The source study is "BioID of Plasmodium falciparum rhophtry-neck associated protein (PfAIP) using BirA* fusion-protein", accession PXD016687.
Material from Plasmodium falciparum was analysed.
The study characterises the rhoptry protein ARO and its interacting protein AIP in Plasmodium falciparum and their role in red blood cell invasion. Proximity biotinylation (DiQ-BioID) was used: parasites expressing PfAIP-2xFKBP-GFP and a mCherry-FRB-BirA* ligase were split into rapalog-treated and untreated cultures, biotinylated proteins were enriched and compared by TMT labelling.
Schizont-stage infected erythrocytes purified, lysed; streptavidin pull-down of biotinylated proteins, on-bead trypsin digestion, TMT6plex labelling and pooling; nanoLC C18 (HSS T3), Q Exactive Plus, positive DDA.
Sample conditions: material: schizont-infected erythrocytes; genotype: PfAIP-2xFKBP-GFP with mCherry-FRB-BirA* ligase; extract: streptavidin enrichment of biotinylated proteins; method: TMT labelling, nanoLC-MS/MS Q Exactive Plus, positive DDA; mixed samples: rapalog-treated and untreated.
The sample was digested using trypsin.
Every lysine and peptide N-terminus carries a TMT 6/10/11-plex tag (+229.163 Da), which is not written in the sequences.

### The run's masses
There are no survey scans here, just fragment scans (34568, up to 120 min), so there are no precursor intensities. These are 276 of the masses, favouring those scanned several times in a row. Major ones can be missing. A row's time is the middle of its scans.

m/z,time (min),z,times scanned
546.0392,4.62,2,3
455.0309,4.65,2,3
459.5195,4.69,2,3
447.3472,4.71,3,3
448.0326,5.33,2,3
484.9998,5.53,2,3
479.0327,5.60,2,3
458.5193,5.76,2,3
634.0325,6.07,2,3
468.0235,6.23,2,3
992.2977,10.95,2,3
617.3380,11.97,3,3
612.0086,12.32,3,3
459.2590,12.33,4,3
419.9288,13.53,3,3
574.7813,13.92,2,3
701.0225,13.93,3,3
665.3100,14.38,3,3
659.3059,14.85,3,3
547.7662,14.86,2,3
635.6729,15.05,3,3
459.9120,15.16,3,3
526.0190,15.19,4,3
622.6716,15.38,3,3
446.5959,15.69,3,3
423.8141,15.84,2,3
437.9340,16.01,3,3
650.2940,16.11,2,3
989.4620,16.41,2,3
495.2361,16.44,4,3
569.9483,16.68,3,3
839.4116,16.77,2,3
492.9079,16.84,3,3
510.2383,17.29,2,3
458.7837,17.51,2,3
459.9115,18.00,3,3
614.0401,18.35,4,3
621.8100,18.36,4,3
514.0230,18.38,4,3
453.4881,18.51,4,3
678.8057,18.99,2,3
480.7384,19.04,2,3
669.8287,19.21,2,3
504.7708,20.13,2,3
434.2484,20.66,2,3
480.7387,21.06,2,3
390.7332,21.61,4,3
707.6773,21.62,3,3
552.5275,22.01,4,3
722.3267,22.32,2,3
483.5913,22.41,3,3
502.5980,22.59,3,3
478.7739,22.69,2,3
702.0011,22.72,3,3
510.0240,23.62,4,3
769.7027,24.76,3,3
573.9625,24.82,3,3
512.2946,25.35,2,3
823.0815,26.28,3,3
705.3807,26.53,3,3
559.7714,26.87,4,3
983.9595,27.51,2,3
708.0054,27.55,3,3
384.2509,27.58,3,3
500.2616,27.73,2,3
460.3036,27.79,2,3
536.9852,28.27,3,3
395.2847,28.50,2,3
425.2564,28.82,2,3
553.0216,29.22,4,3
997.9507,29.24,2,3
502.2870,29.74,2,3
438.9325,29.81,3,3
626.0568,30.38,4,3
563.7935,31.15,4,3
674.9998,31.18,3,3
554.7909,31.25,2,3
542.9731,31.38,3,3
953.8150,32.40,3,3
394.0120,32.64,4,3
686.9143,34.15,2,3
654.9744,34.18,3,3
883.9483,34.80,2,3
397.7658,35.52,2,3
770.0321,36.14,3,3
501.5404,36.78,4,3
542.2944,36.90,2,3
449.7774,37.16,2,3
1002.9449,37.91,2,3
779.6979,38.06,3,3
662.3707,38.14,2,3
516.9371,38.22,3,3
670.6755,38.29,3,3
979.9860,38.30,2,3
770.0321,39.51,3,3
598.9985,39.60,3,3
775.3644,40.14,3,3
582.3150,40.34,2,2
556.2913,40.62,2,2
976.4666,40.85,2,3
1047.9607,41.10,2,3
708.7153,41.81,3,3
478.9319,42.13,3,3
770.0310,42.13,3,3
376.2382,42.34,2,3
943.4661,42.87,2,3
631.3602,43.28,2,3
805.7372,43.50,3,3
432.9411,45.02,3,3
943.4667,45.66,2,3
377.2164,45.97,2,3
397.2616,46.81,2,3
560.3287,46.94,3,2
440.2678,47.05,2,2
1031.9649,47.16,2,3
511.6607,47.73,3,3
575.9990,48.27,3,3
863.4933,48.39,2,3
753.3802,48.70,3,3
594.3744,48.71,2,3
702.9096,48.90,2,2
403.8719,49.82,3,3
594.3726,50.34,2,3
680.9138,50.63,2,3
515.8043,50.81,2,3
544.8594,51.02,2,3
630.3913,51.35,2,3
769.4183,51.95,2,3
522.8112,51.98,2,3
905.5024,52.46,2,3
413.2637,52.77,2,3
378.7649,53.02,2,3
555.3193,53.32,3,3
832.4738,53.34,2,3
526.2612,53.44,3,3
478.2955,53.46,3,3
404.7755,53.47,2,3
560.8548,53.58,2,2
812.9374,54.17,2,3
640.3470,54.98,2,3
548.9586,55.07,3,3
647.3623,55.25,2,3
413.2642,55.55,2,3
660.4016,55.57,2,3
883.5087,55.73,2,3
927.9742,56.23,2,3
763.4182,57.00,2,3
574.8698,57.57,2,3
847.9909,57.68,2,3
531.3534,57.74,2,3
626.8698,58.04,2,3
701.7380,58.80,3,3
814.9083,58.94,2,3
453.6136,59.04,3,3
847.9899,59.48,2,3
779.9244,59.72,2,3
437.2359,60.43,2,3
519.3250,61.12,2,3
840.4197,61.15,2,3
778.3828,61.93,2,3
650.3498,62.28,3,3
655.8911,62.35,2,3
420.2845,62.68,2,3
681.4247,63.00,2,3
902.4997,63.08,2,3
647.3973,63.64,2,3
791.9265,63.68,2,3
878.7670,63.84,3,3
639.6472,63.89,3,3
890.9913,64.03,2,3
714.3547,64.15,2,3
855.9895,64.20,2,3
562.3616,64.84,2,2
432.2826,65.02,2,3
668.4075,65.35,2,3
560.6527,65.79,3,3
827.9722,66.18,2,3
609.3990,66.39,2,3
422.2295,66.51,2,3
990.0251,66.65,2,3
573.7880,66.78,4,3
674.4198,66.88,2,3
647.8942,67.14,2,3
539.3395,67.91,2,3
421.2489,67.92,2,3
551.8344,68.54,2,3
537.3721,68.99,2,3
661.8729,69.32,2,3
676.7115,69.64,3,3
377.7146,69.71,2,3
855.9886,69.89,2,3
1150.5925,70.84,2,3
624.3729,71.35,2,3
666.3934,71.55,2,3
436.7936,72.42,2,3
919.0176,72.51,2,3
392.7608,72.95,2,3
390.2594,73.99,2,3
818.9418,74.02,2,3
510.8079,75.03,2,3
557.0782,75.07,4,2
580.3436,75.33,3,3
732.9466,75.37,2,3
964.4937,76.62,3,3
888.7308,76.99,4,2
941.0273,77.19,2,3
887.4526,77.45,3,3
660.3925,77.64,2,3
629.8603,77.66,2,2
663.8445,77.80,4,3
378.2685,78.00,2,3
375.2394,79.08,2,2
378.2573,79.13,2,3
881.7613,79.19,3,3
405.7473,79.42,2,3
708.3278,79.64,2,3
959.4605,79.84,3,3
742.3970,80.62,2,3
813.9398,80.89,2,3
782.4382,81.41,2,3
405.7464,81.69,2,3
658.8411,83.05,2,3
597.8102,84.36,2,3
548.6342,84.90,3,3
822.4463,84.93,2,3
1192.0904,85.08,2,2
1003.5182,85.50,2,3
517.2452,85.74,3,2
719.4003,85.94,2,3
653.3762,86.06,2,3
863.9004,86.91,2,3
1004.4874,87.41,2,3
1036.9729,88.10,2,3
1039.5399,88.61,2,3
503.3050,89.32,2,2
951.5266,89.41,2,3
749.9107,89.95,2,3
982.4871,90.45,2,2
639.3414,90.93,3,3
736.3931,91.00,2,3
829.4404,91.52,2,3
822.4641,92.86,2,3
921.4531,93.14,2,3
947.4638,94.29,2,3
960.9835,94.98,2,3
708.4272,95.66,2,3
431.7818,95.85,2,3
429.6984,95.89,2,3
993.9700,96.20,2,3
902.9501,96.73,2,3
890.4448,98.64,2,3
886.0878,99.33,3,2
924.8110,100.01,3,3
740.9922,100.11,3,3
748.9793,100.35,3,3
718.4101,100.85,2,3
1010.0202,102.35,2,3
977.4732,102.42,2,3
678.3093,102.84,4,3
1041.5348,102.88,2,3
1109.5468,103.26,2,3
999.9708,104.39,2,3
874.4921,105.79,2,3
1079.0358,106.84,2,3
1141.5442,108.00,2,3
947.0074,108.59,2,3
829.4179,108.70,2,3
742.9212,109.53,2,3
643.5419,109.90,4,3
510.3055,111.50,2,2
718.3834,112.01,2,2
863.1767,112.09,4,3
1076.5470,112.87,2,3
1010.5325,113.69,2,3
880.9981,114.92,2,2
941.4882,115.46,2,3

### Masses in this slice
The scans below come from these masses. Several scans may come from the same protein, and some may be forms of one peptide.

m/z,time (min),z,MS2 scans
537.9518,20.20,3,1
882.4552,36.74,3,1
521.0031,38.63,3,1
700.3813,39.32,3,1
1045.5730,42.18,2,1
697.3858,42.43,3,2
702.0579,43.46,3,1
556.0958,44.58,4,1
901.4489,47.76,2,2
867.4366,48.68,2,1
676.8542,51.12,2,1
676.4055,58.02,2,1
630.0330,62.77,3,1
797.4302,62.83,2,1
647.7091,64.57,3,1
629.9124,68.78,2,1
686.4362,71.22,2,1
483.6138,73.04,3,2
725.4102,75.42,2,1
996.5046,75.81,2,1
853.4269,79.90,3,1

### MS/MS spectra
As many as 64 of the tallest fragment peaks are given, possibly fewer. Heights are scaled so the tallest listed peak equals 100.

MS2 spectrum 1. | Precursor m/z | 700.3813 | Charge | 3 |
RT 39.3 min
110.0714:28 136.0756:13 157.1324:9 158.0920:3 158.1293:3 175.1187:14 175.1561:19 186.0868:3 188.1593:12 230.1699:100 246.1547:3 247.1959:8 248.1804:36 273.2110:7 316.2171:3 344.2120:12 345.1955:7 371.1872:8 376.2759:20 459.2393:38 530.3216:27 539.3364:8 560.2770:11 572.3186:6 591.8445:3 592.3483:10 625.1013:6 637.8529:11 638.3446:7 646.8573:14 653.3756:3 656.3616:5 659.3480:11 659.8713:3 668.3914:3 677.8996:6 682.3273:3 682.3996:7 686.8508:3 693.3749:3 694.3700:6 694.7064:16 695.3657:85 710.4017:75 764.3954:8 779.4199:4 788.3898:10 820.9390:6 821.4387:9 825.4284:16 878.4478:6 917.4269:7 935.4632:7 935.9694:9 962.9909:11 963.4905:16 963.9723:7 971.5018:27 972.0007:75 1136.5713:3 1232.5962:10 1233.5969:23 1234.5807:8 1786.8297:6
Peak identities:
376.28: y1 +K
539.34: y2 +Y
653.38: y3 +N
710.40: y4 +G
825.43: y5 +N[Deamidated]
591.84: y6++ +K
656.36: y7++ +E
764.40: y9++ +SE
820.94: y10++ +L
878.45: y11++ +D
344.21: b1 +N
459.24: b2 +D
572.32: b3 +L
659.35: b4 +S
788.39: b5 +E
917.43: b6 +E
637.85: b7++ +K
695.37: b8++ +N[Deamidated]
693.37: y4-NH3
686.85: b8-NH3++
316.22: a1
694.37: p-H2O+++
694.71: p-NH3+++
136.08: imm Y
230.17: intact tag
821.44: y10++ isotope
Interpretation: NDLSEEKN[Deamidated]GNYK
Certainty: 0.99
Source protein: Mini-chromosome maintenance complex-binding protein, putative (PF3D7_1412100, Q8ILX3)

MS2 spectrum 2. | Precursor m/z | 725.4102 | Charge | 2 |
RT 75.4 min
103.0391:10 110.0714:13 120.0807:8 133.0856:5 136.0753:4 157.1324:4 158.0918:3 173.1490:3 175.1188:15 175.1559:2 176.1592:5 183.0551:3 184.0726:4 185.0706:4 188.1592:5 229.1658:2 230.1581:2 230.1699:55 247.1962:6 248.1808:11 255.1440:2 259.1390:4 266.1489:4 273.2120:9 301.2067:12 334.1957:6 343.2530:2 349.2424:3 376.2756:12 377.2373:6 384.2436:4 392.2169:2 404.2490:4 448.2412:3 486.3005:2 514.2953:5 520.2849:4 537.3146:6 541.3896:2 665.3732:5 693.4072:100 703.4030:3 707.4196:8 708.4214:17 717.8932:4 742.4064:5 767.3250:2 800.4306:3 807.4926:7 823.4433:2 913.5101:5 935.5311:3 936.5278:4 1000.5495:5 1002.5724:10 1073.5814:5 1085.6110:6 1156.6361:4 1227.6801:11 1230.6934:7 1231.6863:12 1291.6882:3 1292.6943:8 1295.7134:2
Peak identities:
175.12: y1 +R
537.31: y5
707.42: y7 +GI
935.53: y9 +LD
377.24: b1 +F
514.30: b2 +H
742.41: b4 +LD
158.09: y1-NH3
255.14: y2-NH3
520.28: y5-NH3
349.24: a1
486.30: a2
110.07: imm H
120.08: imm F
230.17: intact tag
708.42: y7 isotope
936.53: y9 isotope
Interpretation: FHLDGIPPAPR as its M+1 isotope
Certainty: 0.45
Not ruled out: something else 0.55
Source protein: Heat shock 70 kDa protein (P11144), if the peptide is right

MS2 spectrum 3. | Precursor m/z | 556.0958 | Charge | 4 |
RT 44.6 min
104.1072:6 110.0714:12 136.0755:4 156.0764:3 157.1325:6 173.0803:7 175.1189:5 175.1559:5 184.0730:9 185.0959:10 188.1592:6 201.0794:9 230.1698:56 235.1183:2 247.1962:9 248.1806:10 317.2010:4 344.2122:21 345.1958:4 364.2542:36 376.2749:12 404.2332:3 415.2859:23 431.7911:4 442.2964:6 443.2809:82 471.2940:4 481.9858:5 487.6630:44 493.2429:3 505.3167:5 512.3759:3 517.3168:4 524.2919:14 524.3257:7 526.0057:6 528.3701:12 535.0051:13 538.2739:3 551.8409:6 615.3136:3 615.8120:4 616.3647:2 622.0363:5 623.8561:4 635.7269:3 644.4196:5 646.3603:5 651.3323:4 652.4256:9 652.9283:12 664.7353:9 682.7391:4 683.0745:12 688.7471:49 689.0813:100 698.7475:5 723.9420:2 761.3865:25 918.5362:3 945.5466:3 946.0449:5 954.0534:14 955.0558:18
Peak identities:
376.27: y1 +K
505.32: y2 +E
431.79: y3++ +K
487.66: y6+++ +QKI
526.01: y7+++ +D
635.73: y10+++ +SLE
317.20: b1 +S
404.23: b2 +S
517.32: b3 +L
646.36: b4 +E
761.39: b5 +D
623.86: b7++ +QK
551.84: p-NH3++++
230.17: intact tag
Interpretation: SSLEDQKIKEK
Certainty: 0.99
Source protein: Heat shock 70 kDa protein (P11144)

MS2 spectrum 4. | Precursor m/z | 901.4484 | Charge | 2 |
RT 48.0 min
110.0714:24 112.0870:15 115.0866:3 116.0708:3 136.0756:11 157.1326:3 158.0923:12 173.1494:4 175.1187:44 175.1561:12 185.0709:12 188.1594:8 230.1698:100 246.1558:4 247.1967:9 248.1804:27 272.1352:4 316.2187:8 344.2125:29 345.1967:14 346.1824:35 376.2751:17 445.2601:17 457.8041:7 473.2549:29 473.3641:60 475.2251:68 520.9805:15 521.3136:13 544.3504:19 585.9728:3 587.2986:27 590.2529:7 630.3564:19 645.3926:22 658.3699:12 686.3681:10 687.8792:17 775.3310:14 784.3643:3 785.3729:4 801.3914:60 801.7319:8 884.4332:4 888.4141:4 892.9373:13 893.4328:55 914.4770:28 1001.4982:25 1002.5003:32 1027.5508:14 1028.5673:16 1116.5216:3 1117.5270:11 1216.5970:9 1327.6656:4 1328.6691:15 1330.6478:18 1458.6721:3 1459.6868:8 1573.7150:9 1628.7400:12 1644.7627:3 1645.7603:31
Peak identities:
175.12: y1 +R
346.18: y3 +GN
475.23: y4 +Q[Deamidated]
590.25: y5 +D
775.33: y7 +AN
888.41: y8 +I
1001.50: y9 +I
1116.52: y10 +D
1458.67: y13 +ENV
344.21: b1 +N
473.25: b2 +E
587.30: b3 +N
686.37: b4 +V
801.39: b5 +D
914.48: b6 +I
1027.55: b7 +I
1327.67: b10 +AND
158.09: y1-NH3
272.14: y2-NH3
784.36: b5-NH3
316.22: a1
445.26: a2
658.37: a4
892.94: p-NH3++
112.09: imm R-NH3
230.17: intact tag
Interpretation: NENVDIIANDQ[Deamidated]GNR
Certainty: 0.95
Source protein: Heat shock 70 kDa protein (P11144)

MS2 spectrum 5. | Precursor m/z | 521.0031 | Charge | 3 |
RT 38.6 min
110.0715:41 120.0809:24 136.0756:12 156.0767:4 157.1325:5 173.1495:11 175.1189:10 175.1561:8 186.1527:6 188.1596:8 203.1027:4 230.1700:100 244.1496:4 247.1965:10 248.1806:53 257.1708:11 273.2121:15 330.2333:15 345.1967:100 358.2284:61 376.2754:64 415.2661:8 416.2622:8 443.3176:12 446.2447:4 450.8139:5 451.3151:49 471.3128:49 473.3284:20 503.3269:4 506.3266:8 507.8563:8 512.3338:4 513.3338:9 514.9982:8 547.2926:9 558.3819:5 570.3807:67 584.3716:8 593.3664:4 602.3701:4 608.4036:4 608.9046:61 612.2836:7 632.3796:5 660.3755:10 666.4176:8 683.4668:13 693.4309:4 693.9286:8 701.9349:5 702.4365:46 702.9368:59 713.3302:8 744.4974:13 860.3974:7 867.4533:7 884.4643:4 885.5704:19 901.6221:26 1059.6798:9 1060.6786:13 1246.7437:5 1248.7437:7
Peak identities:
376.28: y1 +K
901.62: y4 +PAK
451.32: y4++
507.86: y5++ +I
558.38: y6++ +T
608.90: y7++ +T
345.20: b1 +N[Deamidated]
446.24: b2 +T
547.29: b3 +T
660.38: b4 +I
593.37: b7++ +PAK
632.38: a4
515.00: p-H2O+++
230.17: intact tag
Interpretation: N[Deamidated]TTIPAKK
Certainty: 0.98
Source protein: Heat shock 70 kDa protein (P11144)

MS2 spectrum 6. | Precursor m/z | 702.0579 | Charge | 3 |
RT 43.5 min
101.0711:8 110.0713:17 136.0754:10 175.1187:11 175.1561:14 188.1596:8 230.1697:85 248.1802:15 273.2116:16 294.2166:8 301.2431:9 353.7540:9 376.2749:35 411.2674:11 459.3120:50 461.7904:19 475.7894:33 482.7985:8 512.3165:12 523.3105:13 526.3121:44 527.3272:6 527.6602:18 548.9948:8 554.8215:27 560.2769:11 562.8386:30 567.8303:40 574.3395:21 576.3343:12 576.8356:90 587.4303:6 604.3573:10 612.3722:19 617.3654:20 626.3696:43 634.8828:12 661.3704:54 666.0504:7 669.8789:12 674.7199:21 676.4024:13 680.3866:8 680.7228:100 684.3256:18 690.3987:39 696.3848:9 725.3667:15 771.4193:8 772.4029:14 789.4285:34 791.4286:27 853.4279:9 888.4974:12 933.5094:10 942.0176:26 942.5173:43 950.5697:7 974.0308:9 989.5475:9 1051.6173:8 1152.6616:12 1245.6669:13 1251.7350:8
Peak identities:
376.27: y1 +K
523.31: y2 +M[Oxidation]
725.37: y4 +SD
853.43: y5 +Q
587.43: b1 +K
294.22: b1++
411.27: b3++ +FS
950.57: b4 +E
475.79: b4++
1051.62: b5 +T
526.31: b5++
1152.66: b6 +T
576.84: b6++
1251.74: b7 +V
626.37: b7++
690.40: b8++ +Q
791.43: b10++ +SD
459.31: y2-CH4SO
574.34: y3-CH4SO
661.37: y4-CH4SO
789.43: y5-CH4SO
888.50: y6-CH4SO
989.55: y7-CH4SO
567.83: b6-H2O++
617.37: b7-H2O++
680.72: p-CH4SO+++
696.38: p-NH3+++
101.07: imm Q
230.17: intact tag
Interpretation: KFSETTVQSDM[Oxidation]K
Certainty: 0.99
Source protein: a variant or close relative of Heat shock 70 kDa protein (P11144)

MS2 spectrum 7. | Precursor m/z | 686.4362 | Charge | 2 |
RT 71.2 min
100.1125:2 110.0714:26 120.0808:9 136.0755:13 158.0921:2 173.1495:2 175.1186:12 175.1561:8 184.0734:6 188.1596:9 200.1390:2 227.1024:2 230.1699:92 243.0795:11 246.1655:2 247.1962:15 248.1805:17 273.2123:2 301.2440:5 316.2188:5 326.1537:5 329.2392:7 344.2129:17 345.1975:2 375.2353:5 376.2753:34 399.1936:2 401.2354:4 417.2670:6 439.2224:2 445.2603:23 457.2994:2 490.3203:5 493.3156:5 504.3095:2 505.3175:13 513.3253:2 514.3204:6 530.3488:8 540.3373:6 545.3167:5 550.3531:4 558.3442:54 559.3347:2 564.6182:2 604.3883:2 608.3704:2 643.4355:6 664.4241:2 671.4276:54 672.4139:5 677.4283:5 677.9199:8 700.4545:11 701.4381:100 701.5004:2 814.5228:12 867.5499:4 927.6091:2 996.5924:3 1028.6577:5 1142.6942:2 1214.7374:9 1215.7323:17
Peak identities:
376.28: y1 +K
505.32: y2 +E
604.39: y3 +V
701.44: y4 +P
814.52: y5 +I
927.61: y6 +L
1028.66: y7 +T
344.21: b1 +N
445.26: b2 +T
558.34: b3 +L
671.43: b4 +I
867.55: b6 +PV
996.59: b7 +E
540.34: b3-H2O
316.22: a1
417.27: a2
530.35: a3
643.44: a4
677.43: p-H2O++
677.92: p-NH3++
230.17: intact tag
Interpretation: NTLIPVEK
Certainty: 0.99
Source protein: a variant or close relative of Heat shock 70 kDa protein (P11144)

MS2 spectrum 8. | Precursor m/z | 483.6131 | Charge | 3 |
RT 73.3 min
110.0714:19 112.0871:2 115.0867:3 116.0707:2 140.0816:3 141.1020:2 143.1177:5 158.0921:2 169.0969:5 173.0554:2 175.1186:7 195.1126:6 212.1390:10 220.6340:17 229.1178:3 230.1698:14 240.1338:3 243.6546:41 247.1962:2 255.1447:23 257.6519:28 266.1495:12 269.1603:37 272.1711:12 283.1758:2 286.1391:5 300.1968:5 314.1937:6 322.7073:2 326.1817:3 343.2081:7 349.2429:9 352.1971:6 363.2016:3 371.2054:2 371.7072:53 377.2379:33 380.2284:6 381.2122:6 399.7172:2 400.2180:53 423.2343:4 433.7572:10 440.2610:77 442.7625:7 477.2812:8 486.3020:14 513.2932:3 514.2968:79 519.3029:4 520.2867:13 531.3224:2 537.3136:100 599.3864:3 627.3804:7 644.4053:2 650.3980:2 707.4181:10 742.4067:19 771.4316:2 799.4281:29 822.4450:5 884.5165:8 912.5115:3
Peak identities:
175.12: y1 +R
272.17: y2 +P
343.21: y3 +A
440.26: y4 +P
220.63: y4++
537.31: y5 +P
269.16: y5++
650.40: y6 +I
707.42: y7 +G
822.45: y8 +D
377.24: b1 +F
514.30: b2 +H
257.65: b2++
627.38: b3 +L
314.19: b3++
742.41: b4 +D
371.71: b4++
799.43: b5 +G
400.22: b5++
912.51: b6 +I
158.09: y1-NH3
255.14: y2-NH3
326.18: y3-NH3
423.23: y4-NH3
520.29: y5-NH3
349.24: a1
486.30: a2
599.39: a3
771.43: a5
884.52: a6
141.10: internal-PA-CO
169.10: internal-PA
173.06: internal-DG
195.11: internal-PP
229.12: internal-LD
266.15: internal-PPA
286.14: internal-LDG
363.20: internal-PPAP
110.07: imm H
112.09: imm R-NH3
230.17: intact tag
Interpretation: FHLDGIPPAPR
Certainty: 0.99
Source protein: Heat shock 70 kDa protein (P11144)

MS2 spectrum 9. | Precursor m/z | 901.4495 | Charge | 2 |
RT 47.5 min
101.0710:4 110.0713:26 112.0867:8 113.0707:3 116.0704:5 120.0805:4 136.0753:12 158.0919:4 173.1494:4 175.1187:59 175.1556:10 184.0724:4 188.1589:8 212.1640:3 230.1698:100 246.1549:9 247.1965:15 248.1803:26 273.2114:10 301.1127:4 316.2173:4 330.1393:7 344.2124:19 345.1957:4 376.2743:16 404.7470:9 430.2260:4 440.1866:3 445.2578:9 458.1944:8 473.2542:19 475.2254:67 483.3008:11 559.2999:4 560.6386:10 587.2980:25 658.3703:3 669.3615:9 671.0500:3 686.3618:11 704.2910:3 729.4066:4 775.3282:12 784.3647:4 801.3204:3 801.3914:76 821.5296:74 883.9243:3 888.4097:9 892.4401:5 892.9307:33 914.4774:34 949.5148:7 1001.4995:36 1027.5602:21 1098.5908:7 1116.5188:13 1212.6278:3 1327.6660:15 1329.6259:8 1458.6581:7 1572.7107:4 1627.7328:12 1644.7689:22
The same precursor as scan 4. A modification may sit on another residue here, which would move the fragments between the two sites. The peaks in common include that scan's b10, y1, y4, y7, y8, y9, y10 and y13.
Peak identities:
175.12: y1 +R
475.23: y4 +QGN[Deamidated]
704.29: y6 +ND
775.33: y7 +A
888.41: y8 +I
1001.50: y9 +I
1116.52: y10 +D
1329.63: y12 +NV
1458.66: y13 +E
344.21: b1 +N
473.25: b2 +E
587.30: b3 +N
686.36: b4 +V
801.39: b5 +D
914.48: b6 +I
1027.56: b7 +I
1098.59: b8 +A
1212.63: b9 +N
1327.67: b10 +D
158.09: y1-NH3
330.14: y3-NH3
458.19: y4-NH3
784.36: b5-NH3
316.22: a1
445.26: a2
559.30: a3
658.37: a4
892.44: p-H2O++
892.93: p-NH3++
301.11: internal-AND
101.07: imm Q
112.09: imm R-NH3
230.17: intact tag
Interpretation: NENVDIIANDQGN[Deamidated]R
Certainty: 0.98
Source protein: Heat shock 70 kDa protein (P11144)

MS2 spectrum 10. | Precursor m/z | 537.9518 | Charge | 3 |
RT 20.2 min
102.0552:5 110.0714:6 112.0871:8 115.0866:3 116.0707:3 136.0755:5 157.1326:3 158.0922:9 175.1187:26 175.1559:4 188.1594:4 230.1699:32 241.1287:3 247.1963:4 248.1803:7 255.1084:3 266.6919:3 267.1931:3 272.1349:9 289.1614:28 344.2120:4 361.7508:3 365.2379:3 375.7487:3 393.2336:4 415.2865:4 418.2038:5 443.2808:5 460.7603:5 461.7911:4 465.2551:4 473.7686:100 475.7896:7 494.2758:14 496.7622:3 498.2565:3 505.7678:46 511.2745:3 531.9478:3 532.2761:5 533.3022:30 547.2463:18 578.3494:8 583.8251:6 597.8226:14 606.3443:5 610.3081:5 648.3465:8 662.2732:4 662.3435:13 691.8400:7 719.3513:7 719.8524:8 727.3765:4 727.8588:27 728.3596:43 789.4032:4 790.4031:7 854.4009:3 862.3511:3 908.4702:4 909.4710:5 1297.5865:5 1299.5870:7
Peak identities:
175.12: y1 +R
289.16: y2 +N
418.20: y3 +E
547.25: y4 +E
662.27: y5 +D
862.35: y7 +AE
610.31: y8++ +K
393.23: b1 +Y
375.75: b2++ +K
475.79: b4++ +AE
533.30: b5++ +D
597.82: b6++ +E
662.34: b7++ +E
158.09: y1-NH3
272.13: y2-NH3
365.24: a1
531.95: p-H2O+++
532.28: p-NH3+++
102.06: imm E
112.09: imm R-NH3
136.08: imm Y
230.17: intact tag
Interpretation: YKAEDEENR
Certainty: 0.99
Source protein: Heat shock 70 kDa protein (P11144)

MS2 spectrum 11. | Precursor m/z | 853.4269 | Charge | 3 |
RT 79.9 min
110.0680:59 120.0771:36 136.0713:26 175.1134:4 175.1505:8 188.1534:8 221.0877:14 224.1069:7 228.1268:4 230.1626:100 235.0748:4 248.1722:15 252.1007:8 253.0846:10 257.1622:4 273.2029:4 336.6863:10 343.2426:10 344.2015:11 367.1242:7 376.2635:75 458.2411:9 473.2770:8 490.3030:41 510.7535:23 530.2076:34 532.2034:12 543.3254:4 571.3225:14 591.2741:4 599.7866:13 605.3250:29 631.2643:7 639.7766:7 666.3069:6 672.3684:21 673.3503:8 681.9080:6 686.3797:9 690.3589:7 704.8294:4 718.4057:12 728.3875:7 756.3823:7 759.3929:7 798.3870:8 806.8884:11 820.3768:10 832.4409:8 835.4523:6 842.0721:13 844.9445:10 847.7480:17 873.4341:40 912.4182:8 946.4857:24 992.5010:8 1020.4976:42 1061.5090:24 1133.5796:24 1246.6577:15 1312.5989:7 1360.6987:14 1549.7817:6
Peak identities: none
Interpretation: no reliable match

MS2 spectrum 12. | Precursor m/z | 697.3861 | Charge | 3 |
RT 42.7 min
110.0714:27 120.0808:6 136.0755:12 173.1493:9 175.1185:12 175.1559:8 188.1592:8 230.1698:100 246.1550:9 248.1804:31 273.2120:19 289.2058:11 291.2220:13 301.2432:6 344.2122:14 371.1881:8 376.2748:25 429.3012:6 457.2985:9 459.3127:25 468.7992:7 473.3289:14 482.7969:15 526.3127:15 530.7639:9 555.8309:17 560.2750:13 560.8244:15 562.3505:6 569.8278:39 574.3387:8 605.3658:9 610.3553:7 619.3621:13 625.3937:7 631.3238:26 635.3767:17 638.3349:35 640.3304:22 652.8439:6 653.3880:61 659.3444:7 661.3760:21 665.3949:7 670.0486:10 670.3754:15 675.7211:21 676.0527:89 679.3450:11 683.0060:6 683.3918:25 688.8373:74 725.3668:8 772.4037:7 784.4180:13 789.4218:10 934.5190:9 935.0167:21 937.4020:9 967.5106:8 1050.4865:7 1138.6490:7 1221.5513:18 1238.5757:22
Peak identities:
376.27: y1 +K
638.33: y3 +DM[Oxidation]
725.37: y4 +S
482.80: b4++
526.31: b5++ +S
1138.65: b6 +S
569.83: b6++
619.36: b7++ +V
683.39: b8++ +Q
784.42: b10++ +SD
459.31: y2-CH4SO
574.34: y3-CH4SO
1238.58: y9-NH3
560.82: b6-H2O++
610.36: b7-H2O++
676.05: p-CH4SO+++
120.08: imm F
230.17: intact tag
Interpretation: KFTESSVQSDM[Oxidation]K
Certainty: 0.99
Source protein: Heat shock 70 kDa protein (P11144)

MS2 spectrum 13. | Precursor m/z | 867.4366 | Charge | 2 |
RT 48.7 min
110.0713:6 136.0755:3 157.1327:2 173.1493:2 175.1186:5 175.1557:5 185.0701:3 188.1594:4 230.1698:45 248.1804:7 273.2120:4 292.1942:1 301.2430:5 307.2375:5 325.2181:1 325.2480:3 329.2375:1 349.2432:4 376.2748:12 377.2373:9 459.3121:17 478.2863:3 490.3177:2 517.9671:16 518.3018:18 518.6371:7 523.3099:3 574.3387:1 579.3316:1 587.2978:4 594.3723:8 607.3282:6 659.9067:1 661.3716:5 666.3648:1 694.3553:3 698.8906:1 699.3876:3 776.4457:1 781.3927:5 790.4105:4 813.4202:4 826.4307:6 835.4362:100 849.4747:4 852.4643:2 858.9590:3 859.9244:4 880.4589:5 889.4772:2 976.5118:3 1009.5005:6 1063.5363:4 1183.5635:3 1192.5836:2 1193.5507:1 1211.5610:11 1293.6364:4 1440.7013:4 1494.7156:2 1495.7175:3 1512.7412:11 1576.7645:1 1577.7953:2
Peak identities:
376.27: y1 +K
523.31: y2 +M[Oxidation]
377.24: b1 +F
478.29: b2 +T
607.33: b3 +E
694.36: b4 +S
781.39: b5 +S
880.46: b6 +V
1009.50: b7 +Q[Deamidated]
1211.56: b9 +SD
459.31: y2-CH4SO
574.34: y3-CH4SO
661.37: y4-CH4SO
790.41: y5-CH4SO
889.48: y6-CH4SO
976.51: y7-CH4SO
1192.58: y9-CH4SO
1293.64: y10-CH4SO
1193.55: b9-H2O
349.24: a1
579.33: a3
666.36: a4
852.46: a6
1183.56: a9
835.44: p-CH4SO++
230.17: intact tag
Interpretation: FTESSVQ[Deamidated]SDM[Oxidation]K
Certainty: 0.99
Source protein: Heat shock 70 kDa protein (P11144)

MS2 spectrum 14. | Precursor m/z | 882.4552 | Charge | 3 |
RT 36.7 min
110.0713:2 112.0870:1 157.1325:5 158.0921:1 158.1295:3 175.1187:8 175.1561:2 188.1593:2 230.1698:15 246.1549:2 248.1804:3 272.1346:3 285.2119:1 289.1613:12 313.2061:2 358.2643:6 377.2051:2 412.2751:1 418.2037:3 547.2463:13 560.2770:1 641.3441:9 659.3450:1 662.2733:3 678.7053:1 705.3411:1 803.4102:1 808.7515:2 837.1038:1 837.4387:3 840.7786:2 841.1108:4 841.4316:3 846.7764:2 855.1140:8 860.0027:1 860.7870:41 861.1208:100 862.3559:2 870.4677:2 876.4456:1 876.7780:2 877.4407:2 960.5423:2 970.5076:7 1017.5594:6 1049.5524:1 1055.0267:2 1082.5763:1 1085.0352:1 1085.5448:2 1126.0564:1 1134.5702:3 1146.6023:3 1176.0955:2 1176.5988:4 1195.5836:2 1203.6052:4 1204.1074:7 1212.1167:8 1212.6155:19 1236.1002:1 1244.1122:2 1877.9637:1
Peak identities:
175.12: y1 +R
289.16: y2 +N
418.20: y3 +E
547.25: y4 +E
662.27: y5 +D
862.36: y7 +AE
870.47: y10++ +KYK
970.51: y12++ +AE
1085.04: y14++ +ND
1134.57: y15++ +V
377.21: b1 +M[Oxidation]
705.34: b4 +VND
1049.55: b12++
158.09: y1-NH3
272.13: y2-NH3
1126.06: y15-NH3++
412.28: b2-CH4SO
641.34: b4-CH4SO
860.79: p-CH4SO+++
876.45: p-NH3+++
112.09: imm R-NH3
230.17: intact tag
861.12: p-CH4SO+++ isotope
876.78: p-NH3+++ isotope
1085.54: y14++ isotope
Interpretation: M[Oxidation]VNDAEKYKAEDEENR as its M+1 isotope
Certainty: 0.99
Source protein: Heat shock 70 kDa protein (P11144)

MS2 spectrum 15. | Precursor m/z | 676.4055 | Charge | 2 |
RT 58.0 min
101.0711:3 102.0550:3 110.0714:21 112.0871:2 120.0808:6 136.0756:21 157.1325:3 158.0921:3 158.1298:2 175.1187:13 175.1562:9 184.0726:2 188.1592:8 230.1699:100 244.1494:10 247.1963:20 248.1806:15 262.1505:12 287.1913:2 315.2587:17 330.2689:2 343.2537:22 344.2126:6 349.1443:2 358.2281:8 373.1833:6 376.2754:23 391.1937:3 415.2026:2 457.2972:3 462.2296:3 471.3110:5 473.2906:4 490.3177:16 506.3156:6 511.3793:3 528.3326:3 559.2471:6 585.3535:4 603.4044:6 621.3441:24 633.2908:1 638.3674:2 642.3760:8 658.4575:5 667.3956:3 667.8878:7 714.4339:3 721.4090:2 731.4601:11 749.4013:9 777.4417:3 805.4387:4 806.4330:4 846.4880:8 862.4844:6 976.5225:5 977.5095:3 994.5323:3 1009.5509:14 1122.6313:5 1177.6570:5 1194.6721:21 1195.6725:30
Peak identities:
376.28: y1 +K
490.32: y2 +N
603.40: y3 +I
731.46: y4 +Q
846.49: y5 +D
1009.55: y6 +Y
343.25: b1 +I
506.32: b2 +Y
621.34: b3 +D
749.40: b4 +Q
862.48: b5 +I
976.52: b6 +N
473.29: y2-NH3
714.43: y4-NH3
315.26: a1
721.41: a4
667.40: p-H2O++
667.89: p-NH3++
101.07: imm Q
136.08: imm Y
230.17: intact tag
Interpretation: IYDQINK
Certainty: 0.50
Not ruled out: LYDQINK 0.50
Source protein: Uncharacterized protein (PF3D7_0212400, O96204)

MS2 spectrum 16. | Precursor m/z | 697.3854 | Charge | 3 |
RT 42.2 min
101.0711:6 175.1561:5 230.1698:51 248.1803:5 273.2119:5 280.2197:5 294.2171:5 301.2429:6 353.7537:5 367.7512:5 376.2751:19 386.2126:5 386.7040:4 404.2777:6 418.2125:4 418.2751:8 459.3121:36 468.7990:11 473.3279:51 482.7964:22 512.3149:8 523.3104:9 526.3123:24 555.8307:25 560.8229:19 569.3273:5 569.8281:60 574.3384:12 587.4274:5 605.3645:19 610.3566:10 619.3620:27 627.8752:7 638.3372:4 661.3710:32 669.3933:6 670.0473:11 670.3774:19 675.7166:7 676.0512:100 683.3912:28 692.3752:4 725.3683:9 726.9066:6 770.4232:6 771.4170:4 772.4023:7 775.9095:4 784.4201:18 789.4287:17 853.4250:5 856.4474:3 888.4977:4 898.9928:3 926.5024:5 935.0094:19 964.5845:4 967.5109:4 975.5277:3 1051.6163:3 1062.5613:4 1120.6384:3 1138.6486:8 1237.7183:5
The same precursor as scan 12. The peaks in common include that scan's b6, b6++, b7++, b8++, b10++, y1, y3 and y4.
Peak identities:
376.28: y1 +K
523.31: y2 +M[Oxidation]
638.34: y3 +D
725.37: y4 +S
853.43: y5 +Q
587.43: b1 +K
294.22: b1++
367.75: b2++ +F
418.28: b3++ +T
964.58: b4 +E
482.80: b4++
1051.62: b5 +S
526.31: b5++
1138.65: b6 +S
569.83: b6++
1237.72: b7 +V
619.36: b7++
683.39: b8++ +Q
726.91: b9++ +S
784.42: b10++ +D
459.31: y2-CH4SO
574.34: y3-CH4SO
661.37: y4-CH4SO
789.43: y5-CH4SO
418.21: y5-H2O++
888.50: y6-CH4SO
975.53: y7-CH4SO
1062.56: y8-CH4SO
1120.64: b6-H2O
560.82: b6-H2O++
610.36: b7-H2O++
775.91: b10-NH3++
676.05: p-CH4SO+++
101.07: imm Q
230.17: intact tag
Interpretation: KFTESSVQSDM[Oxidation]K
Certainty: 0.99
Source protein: Heat shock 70 kDa protein (P11144)

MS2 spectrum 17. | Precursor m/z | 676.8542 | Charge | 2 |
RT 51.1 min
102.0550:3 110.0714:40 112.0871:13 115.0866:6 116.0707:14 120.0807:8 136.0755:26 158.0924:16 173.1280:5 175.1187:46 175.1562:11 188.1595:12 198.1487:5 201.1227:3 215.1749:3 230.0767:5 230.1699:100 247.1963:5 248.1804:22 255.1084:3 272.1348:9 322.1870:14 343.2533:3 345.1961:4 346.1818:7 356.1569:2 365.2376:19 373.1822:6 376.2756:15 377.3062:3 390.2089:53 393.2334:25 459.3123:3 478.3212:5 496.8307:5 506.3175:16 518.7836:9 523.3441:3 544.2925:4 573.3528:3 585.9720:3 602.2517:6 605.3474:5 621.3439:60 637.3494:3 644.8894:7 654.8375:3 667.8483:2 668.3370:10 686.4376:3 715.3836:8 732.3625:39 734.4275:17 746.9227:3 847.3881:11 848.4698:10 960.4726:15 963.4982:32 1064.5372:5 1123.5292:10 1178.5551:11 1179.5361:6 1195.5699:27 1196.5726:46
Peak identities:
175.12: y1 +R
390.21: y3 +TN
732.36: y6 +IND
847.39: y7 +D
960.47: y8 +I
393.23: b1 +Y
506.32: b2 +I
621.34: b3 +D
734.43: b4 +I
848.47: b5 +N
963.50: b6 +D
1064.54: b7 +T
158.09: y1-NH3
272.13: y2-NH3
373.18: y3-NH3
602.25: y5-NH3
365.24: a1
478.32: a2
667.85: p-H2O++
668.34: p-NH3++
230.08: internal-ND
112.09: imm R-NH3
136.08: imm Y
230.17: intact tag
Interpretation: YIDINDTNR
Certainty: 0.99
Source protein: Phosphatase 2A regulatory subunit-related protein, putative (PF3D7_1356400, Q8IDD8)

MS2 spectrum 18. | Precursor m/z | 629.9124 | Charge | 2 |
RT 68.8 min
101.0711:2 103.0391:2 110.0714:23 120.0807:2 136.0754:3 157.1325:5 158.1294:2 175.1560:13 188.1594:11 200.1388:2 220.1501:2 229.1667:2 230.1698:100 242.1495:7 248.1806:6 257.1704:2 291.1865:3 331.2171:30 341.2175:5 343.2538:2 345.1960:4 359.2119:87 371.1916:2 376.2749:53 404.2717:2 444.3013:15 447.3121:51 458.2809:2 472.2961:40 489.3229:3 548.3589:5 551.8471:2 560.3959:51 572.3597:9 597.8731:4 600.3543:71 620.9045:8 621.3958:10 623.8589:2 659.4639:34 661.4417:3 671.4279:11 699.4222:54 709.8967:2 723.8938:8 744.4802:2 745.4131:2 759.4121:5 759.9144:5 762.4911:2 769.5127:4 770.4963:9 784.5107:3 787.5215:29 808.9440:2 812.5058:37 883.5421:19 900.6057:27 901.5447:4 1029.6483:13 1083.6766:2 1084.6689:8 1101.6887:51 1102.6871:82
Peak identities:
376.27: y1 +K
447.31: y2 +A
560.40: y3 +L
659.46: y4 +V
787.52: y5 +Q
900.61: y6 +I
359.21: b1 +E
472.30: b2 +I
600.35: b3 +Q
699.42: b4 +V
812.51: b5 +L
883.54: b6 +A
770.50: y5-NH3
331.22: a1
444.30: a2
572.36: a3
671.43: a4
784.51: a5
620.90: p-H2O++
621.40: p-NH3++
242.15: internal-IQ
341.22: internal-IQV
101.07: imm Q
230.17: intact tag
Interpretation: EIQVLAK
Certainty: 0.90
Source protein: RNA helicase (A7U5X1)

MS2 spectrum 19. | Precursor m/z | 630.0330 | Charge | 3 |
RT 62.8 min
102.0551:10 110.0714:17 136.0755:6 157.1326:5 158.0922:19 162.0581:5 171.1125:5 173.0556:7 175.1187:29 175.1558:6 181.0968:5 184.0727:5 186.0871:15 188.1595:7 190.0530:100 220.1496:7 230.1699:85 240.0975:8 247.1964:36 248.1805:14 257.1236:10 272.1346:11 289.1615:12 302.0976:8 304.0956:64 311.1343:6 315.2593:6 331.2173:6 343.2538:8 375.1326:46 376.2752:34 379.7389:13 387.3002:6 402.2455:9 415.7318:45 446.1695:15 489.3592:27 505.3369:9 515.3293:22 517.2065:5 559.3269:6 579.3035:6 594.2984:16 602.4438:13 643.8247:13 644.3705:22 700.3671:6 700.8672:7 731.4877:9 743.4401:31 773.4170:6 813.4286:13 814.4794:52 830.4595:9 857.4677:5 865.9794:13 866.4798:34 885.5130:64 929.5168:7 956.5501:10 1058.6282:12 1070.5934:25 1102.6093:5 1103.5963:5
Peak identities:
376.28: y1 +K
489.36: y2 +I
602.44: y3 +I
731.49: y4 +E
1058.63: y7 +PTE
773.42: y11++
343.25: b1 +I
559.33: b3 +SE
830.46: b5 +RD
415.73: b5++
579.30: b8++ +PTE
643.82: b9++ +E
700.37: b10++ +I
813.43: b5-NH3
315.26: a1
102.06: imm E
230.17: intact tag
700.87: b10++ isotope
Interpretation: ISERDPTEEIIK
Certainty: 0.99
Source protein: Centrin-3 (PF3D7_1027700.2, A0A143ZXT2)

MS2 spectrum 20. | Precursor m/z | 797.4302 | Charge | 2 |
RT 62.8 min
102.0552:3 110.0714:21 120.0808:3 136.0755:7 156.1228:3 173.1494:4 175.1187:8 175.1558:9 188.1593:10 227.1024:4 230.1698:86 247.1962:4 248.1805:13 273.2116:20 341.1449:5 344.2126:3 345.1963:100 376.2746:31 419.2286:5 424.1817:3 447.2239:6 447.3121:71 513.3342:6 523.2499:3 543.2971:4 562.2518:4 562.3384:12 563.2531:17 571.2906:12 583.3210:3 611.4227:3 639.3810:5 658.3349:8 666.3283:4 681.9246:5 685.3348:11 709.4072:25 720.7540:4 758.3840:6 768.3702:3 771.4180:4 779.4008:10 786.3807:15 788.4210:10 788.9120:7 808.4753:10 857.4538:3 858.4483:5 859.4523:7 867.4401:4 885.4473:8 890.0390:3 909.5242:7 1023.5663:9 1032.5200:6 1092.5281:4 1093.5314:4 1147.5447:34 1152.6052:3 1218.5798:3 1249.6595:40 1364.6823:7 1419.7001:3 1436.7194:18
Peak identities:
376.27: y1 +K
447.31: y2 +A
562.34: y3 +D
709.41: y4 +F
808.48: y5 +V
909.52: y6 +T
1023.57: y7 +N
1152.61: y8 +E
1249.66: y9 +P
345.20: b1 +N[Deamidated]
571.29: b3 +PE
685.33: b4 +N
786.38: b5 +T
885.45: b6 +V
1032.52: b7 +F
1147.54: b8 +D
1218.58: b9 +A
768.37: b5-H2O
867.44: b6-H2O
543.30: a3
758.38: a5
857.45: a6
788.42: p-H2O++
788.91: p-NH3++
227.10: internal-PE
341.14: internal-PEN
102.06: imm E
120.08: imm F
230.17: intact tag
Interpretation: N[Deamidated]PENTVFDAK
Certainty: 0.99
Source protein: Heat shock 70 kDa protein (P11144)

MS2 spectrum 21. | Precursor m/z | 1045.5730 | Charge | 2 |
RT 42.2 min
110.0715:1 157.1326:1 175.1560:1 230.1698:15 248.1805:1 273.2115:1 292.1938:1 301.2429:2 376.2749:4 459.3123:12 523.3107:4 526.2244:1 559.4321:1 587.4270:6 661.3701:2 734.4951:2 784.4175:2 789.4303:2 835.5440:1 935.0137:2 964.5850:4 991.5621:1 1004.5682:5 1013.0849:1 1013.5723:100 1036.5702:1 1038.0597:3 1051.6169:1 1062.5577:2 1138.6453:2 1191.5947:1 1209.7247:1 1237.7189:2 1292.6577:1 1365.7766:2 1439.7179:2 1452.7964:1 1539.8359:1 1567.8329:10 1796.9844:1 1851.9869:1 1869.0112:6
Same neutral mass as scan 16, at another charge and at about the same time. The peaks in common include that scan's b1, b4, b5, b6, b7, b10++, y1 and y2.
Peak identities:
376.27: y1 +K
523.31: y2 +M[Oxidation]
587.43: b1 +K
734.50: b2 +F
835.54: b3 +T
964.59: b4 +E
1051.62: b5 +S
1138.65: b6 +S
1237.72: b7 +V
1365.78: b8 +Q
1452.80: b9 +S
1567.83: b10 +D
784.42: b10++
459.31: y2-CH4SO
661.37: y4-CH4SO
789.43: y5-CH4SO
1062.56: y8-CH4SO
1292.66: y10-CH4SO
1439.72: y11-CH4SO
559.43: a1
1209.72: a7
1539.84: a10
1013.57: p-CH4SO++
1036.57: p-H2O++
230.17: intact tag
Interpretation: KFTESSVQSDM[Oxidation]K
Certainty: 0.99
Source protein: Heat shock 70 kDa protein (P11144)

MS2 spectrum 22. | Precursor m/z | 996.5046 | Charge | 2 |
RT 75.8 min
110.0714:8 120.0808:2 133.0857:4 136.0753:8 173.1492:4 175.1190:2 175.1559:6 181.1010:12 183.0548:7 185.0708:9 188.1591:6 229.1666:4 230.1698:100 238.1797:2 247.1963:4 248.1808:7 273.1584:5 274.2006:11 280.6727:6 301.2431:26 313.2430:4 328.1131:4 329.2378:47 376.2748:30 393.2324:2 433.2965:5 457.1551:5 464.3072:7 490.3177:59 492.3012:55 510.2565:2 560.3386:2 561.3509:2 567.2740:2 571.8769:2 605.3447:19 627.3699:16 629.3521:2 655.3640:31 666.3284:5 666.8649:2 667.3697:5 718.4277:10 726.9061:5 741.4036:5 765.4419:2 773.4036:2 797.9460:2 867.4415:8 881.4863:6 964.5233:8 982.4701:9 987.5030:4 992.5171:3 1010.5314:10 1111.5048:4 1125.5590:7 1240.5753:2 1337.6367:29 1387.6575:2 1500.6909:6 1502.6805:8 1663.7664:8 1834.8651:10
Peak identities:
376.27: y1 +K
433.30: y2 +G
490.32: y3 +G
605.34: y4 +D
718.43: y5 +I
881.49: y6 +Y
1010.53: y7 +E
1125.56: y8 +D
1240.58: y9 +D
1337.64: y10 +P
1500.69: y11 +Y
1663.77: y12 +Y
329.24: b1 +V
492.30: b2 +Y
655.36: b3 +Y
867.44: b5 +PD
982.47: b6 +D
1111.50: b7 +E
1387.66: b9 +YI
1502.68: b10 +D
992.52: y7-H2O
301.24: a1
464.31: a2
627.37: a3
987.50: p-H2O++
328.11: internal-PDD
457.16: internal-PDDE
136.08: imm Y
230.17: intact tag
Interpretation: VYYPDDEYIDGGK
Certainty: 0.99
Source protein: NADH-cytochrome b5 reductase, putative (PF3D7_1367500, Q8ID33)

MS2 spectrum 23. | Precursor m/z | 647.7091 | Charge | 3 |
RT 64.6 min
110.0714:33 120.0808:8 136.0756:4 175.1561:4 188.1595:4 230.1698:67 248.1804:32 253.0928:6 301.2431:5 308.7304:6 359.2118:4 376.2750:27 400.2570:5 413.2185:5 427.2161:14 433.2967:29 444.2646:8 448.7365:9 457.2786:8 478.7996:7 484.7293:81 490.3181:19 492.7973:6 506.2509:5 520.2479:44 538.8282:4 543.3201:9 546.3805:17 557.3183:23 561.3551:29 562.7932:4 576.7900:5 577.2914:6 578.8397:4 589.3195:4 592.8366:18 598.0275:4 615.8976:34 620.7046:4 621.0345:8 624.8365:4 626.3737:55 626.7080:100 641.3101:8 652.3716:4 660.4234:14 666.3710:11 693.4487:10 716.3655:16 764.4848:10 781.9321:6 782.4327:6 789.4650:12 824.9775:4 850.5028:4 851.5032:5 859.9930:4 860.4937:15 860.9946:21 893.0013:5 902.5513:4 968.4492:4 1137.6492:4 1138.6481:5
Peak identities:
376.28: y1 +K
433.30: y2 +G
546.38: y3 +L
693.45: y4 +F
764.48: y5 +A
589.32: b6++
624.84: b7++ +A
626.37: p-CH4SO+++
120.08: imm F
230.17: intact tag
626.71: p-CH4SO+++ isotope
Interpretation: M[Oxidation]KENAEAFLGK
Certainty: 0.90
Source protein: Heat shock 70 kDa protein (P11144)

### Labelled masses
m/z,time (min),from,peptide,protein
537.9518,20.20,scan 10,YKAEDEENR,Heat shock 70 kDa protein (P11144)
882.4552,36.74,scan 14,M[Oxidation]VNDAEKYKAEDEENR as its M+1 isotope,Heat shock 70 kDa protein (P11144)
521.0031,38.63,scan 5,N[Deamidated]TTIPAKK,Heat shock 70 kDa protein (P11144)
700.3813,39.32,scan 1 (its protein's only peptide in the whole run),NDLSEEKN[Deamidated]GNYK,"Mini-chromosome maintenance complex-binding protein, putative (Q8ILX3) (rests on one peptide)"
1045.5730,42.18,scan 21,KFTESSVQSDM[Oxidation]K,Heat shock 70 kDa protein (P11144)
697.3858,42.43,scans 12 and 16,KFTESSVQSDM[Oxidation]K,Heat shock 70 kDa protein (P11144)
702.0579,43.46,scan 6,KFSETTVQSDM[Oxidation]K,a variant or close relative of Heat shock 70 kDa protein (P11144)
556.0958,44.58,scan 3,SSLEDQKIKEK,Heat shock 70 kDa protein (P11144)
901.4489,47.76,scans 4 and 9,NENVDIIANDQGN[Deamidated]R,Heat shock 70 kDa protein (P11144)
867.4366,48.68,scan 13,FTESSVQ[Deamidated]SDM[Oxidation]K,Heat shock 70 kDa protein (P11144)
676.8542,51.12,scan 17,YIDINDTNR,"Phosphatase 2A regulatory subunit-related protein, putative (Q8IDD8)"
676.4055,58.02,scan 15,IYDQINK (I or L uncertain),Uncharacterized protein (O96204)
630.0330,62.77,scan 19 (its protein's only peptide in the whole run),ISERDPTEEIIK,Centrin-3 (A0A143ZXT2) (rests on one peptide)
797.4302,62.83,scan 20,N[Deamidated]PENTVFDAK,Heat shock 70 kDa protein (P11144)
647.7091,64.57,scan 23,M[Oxidation]KENAEAFLGK,Heat shock 70 kDa protein (P11144)
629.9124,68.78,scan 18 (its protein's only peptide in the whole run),EIQVLAK,RNA helicase (A7U5X1) (rests on one peptide)
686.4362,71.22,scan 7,NTLIPVEK,a variant or close relative of Heat shock 70 kDa protein (P11144)
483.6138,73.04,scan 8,FHLDGIPPAPR,Heat shock 70 kDa protein (P11144)
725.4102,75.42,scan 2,FHLDGIPPAPR as its M+1 isotope (only a guess),"Heat shock 70 kDa protein (P11144), if the peptide is right"
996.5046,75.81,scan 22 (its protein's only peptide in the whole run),VYYPDDEYIDGGK,"NADH-cytochrome b5 reductase, putative (Q8ID33) (rests on one peptide)"
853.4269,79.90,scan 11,unknown,-

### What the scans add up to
- Scans 3, 4, 5, 6, 7, 8, 9, 10, 12, 13, 14, 16, 20, 21 and 23: 12 peptides of Heat shock 70 kDa protein (P11144) or of its close relatives. Scan 2 may belong here too.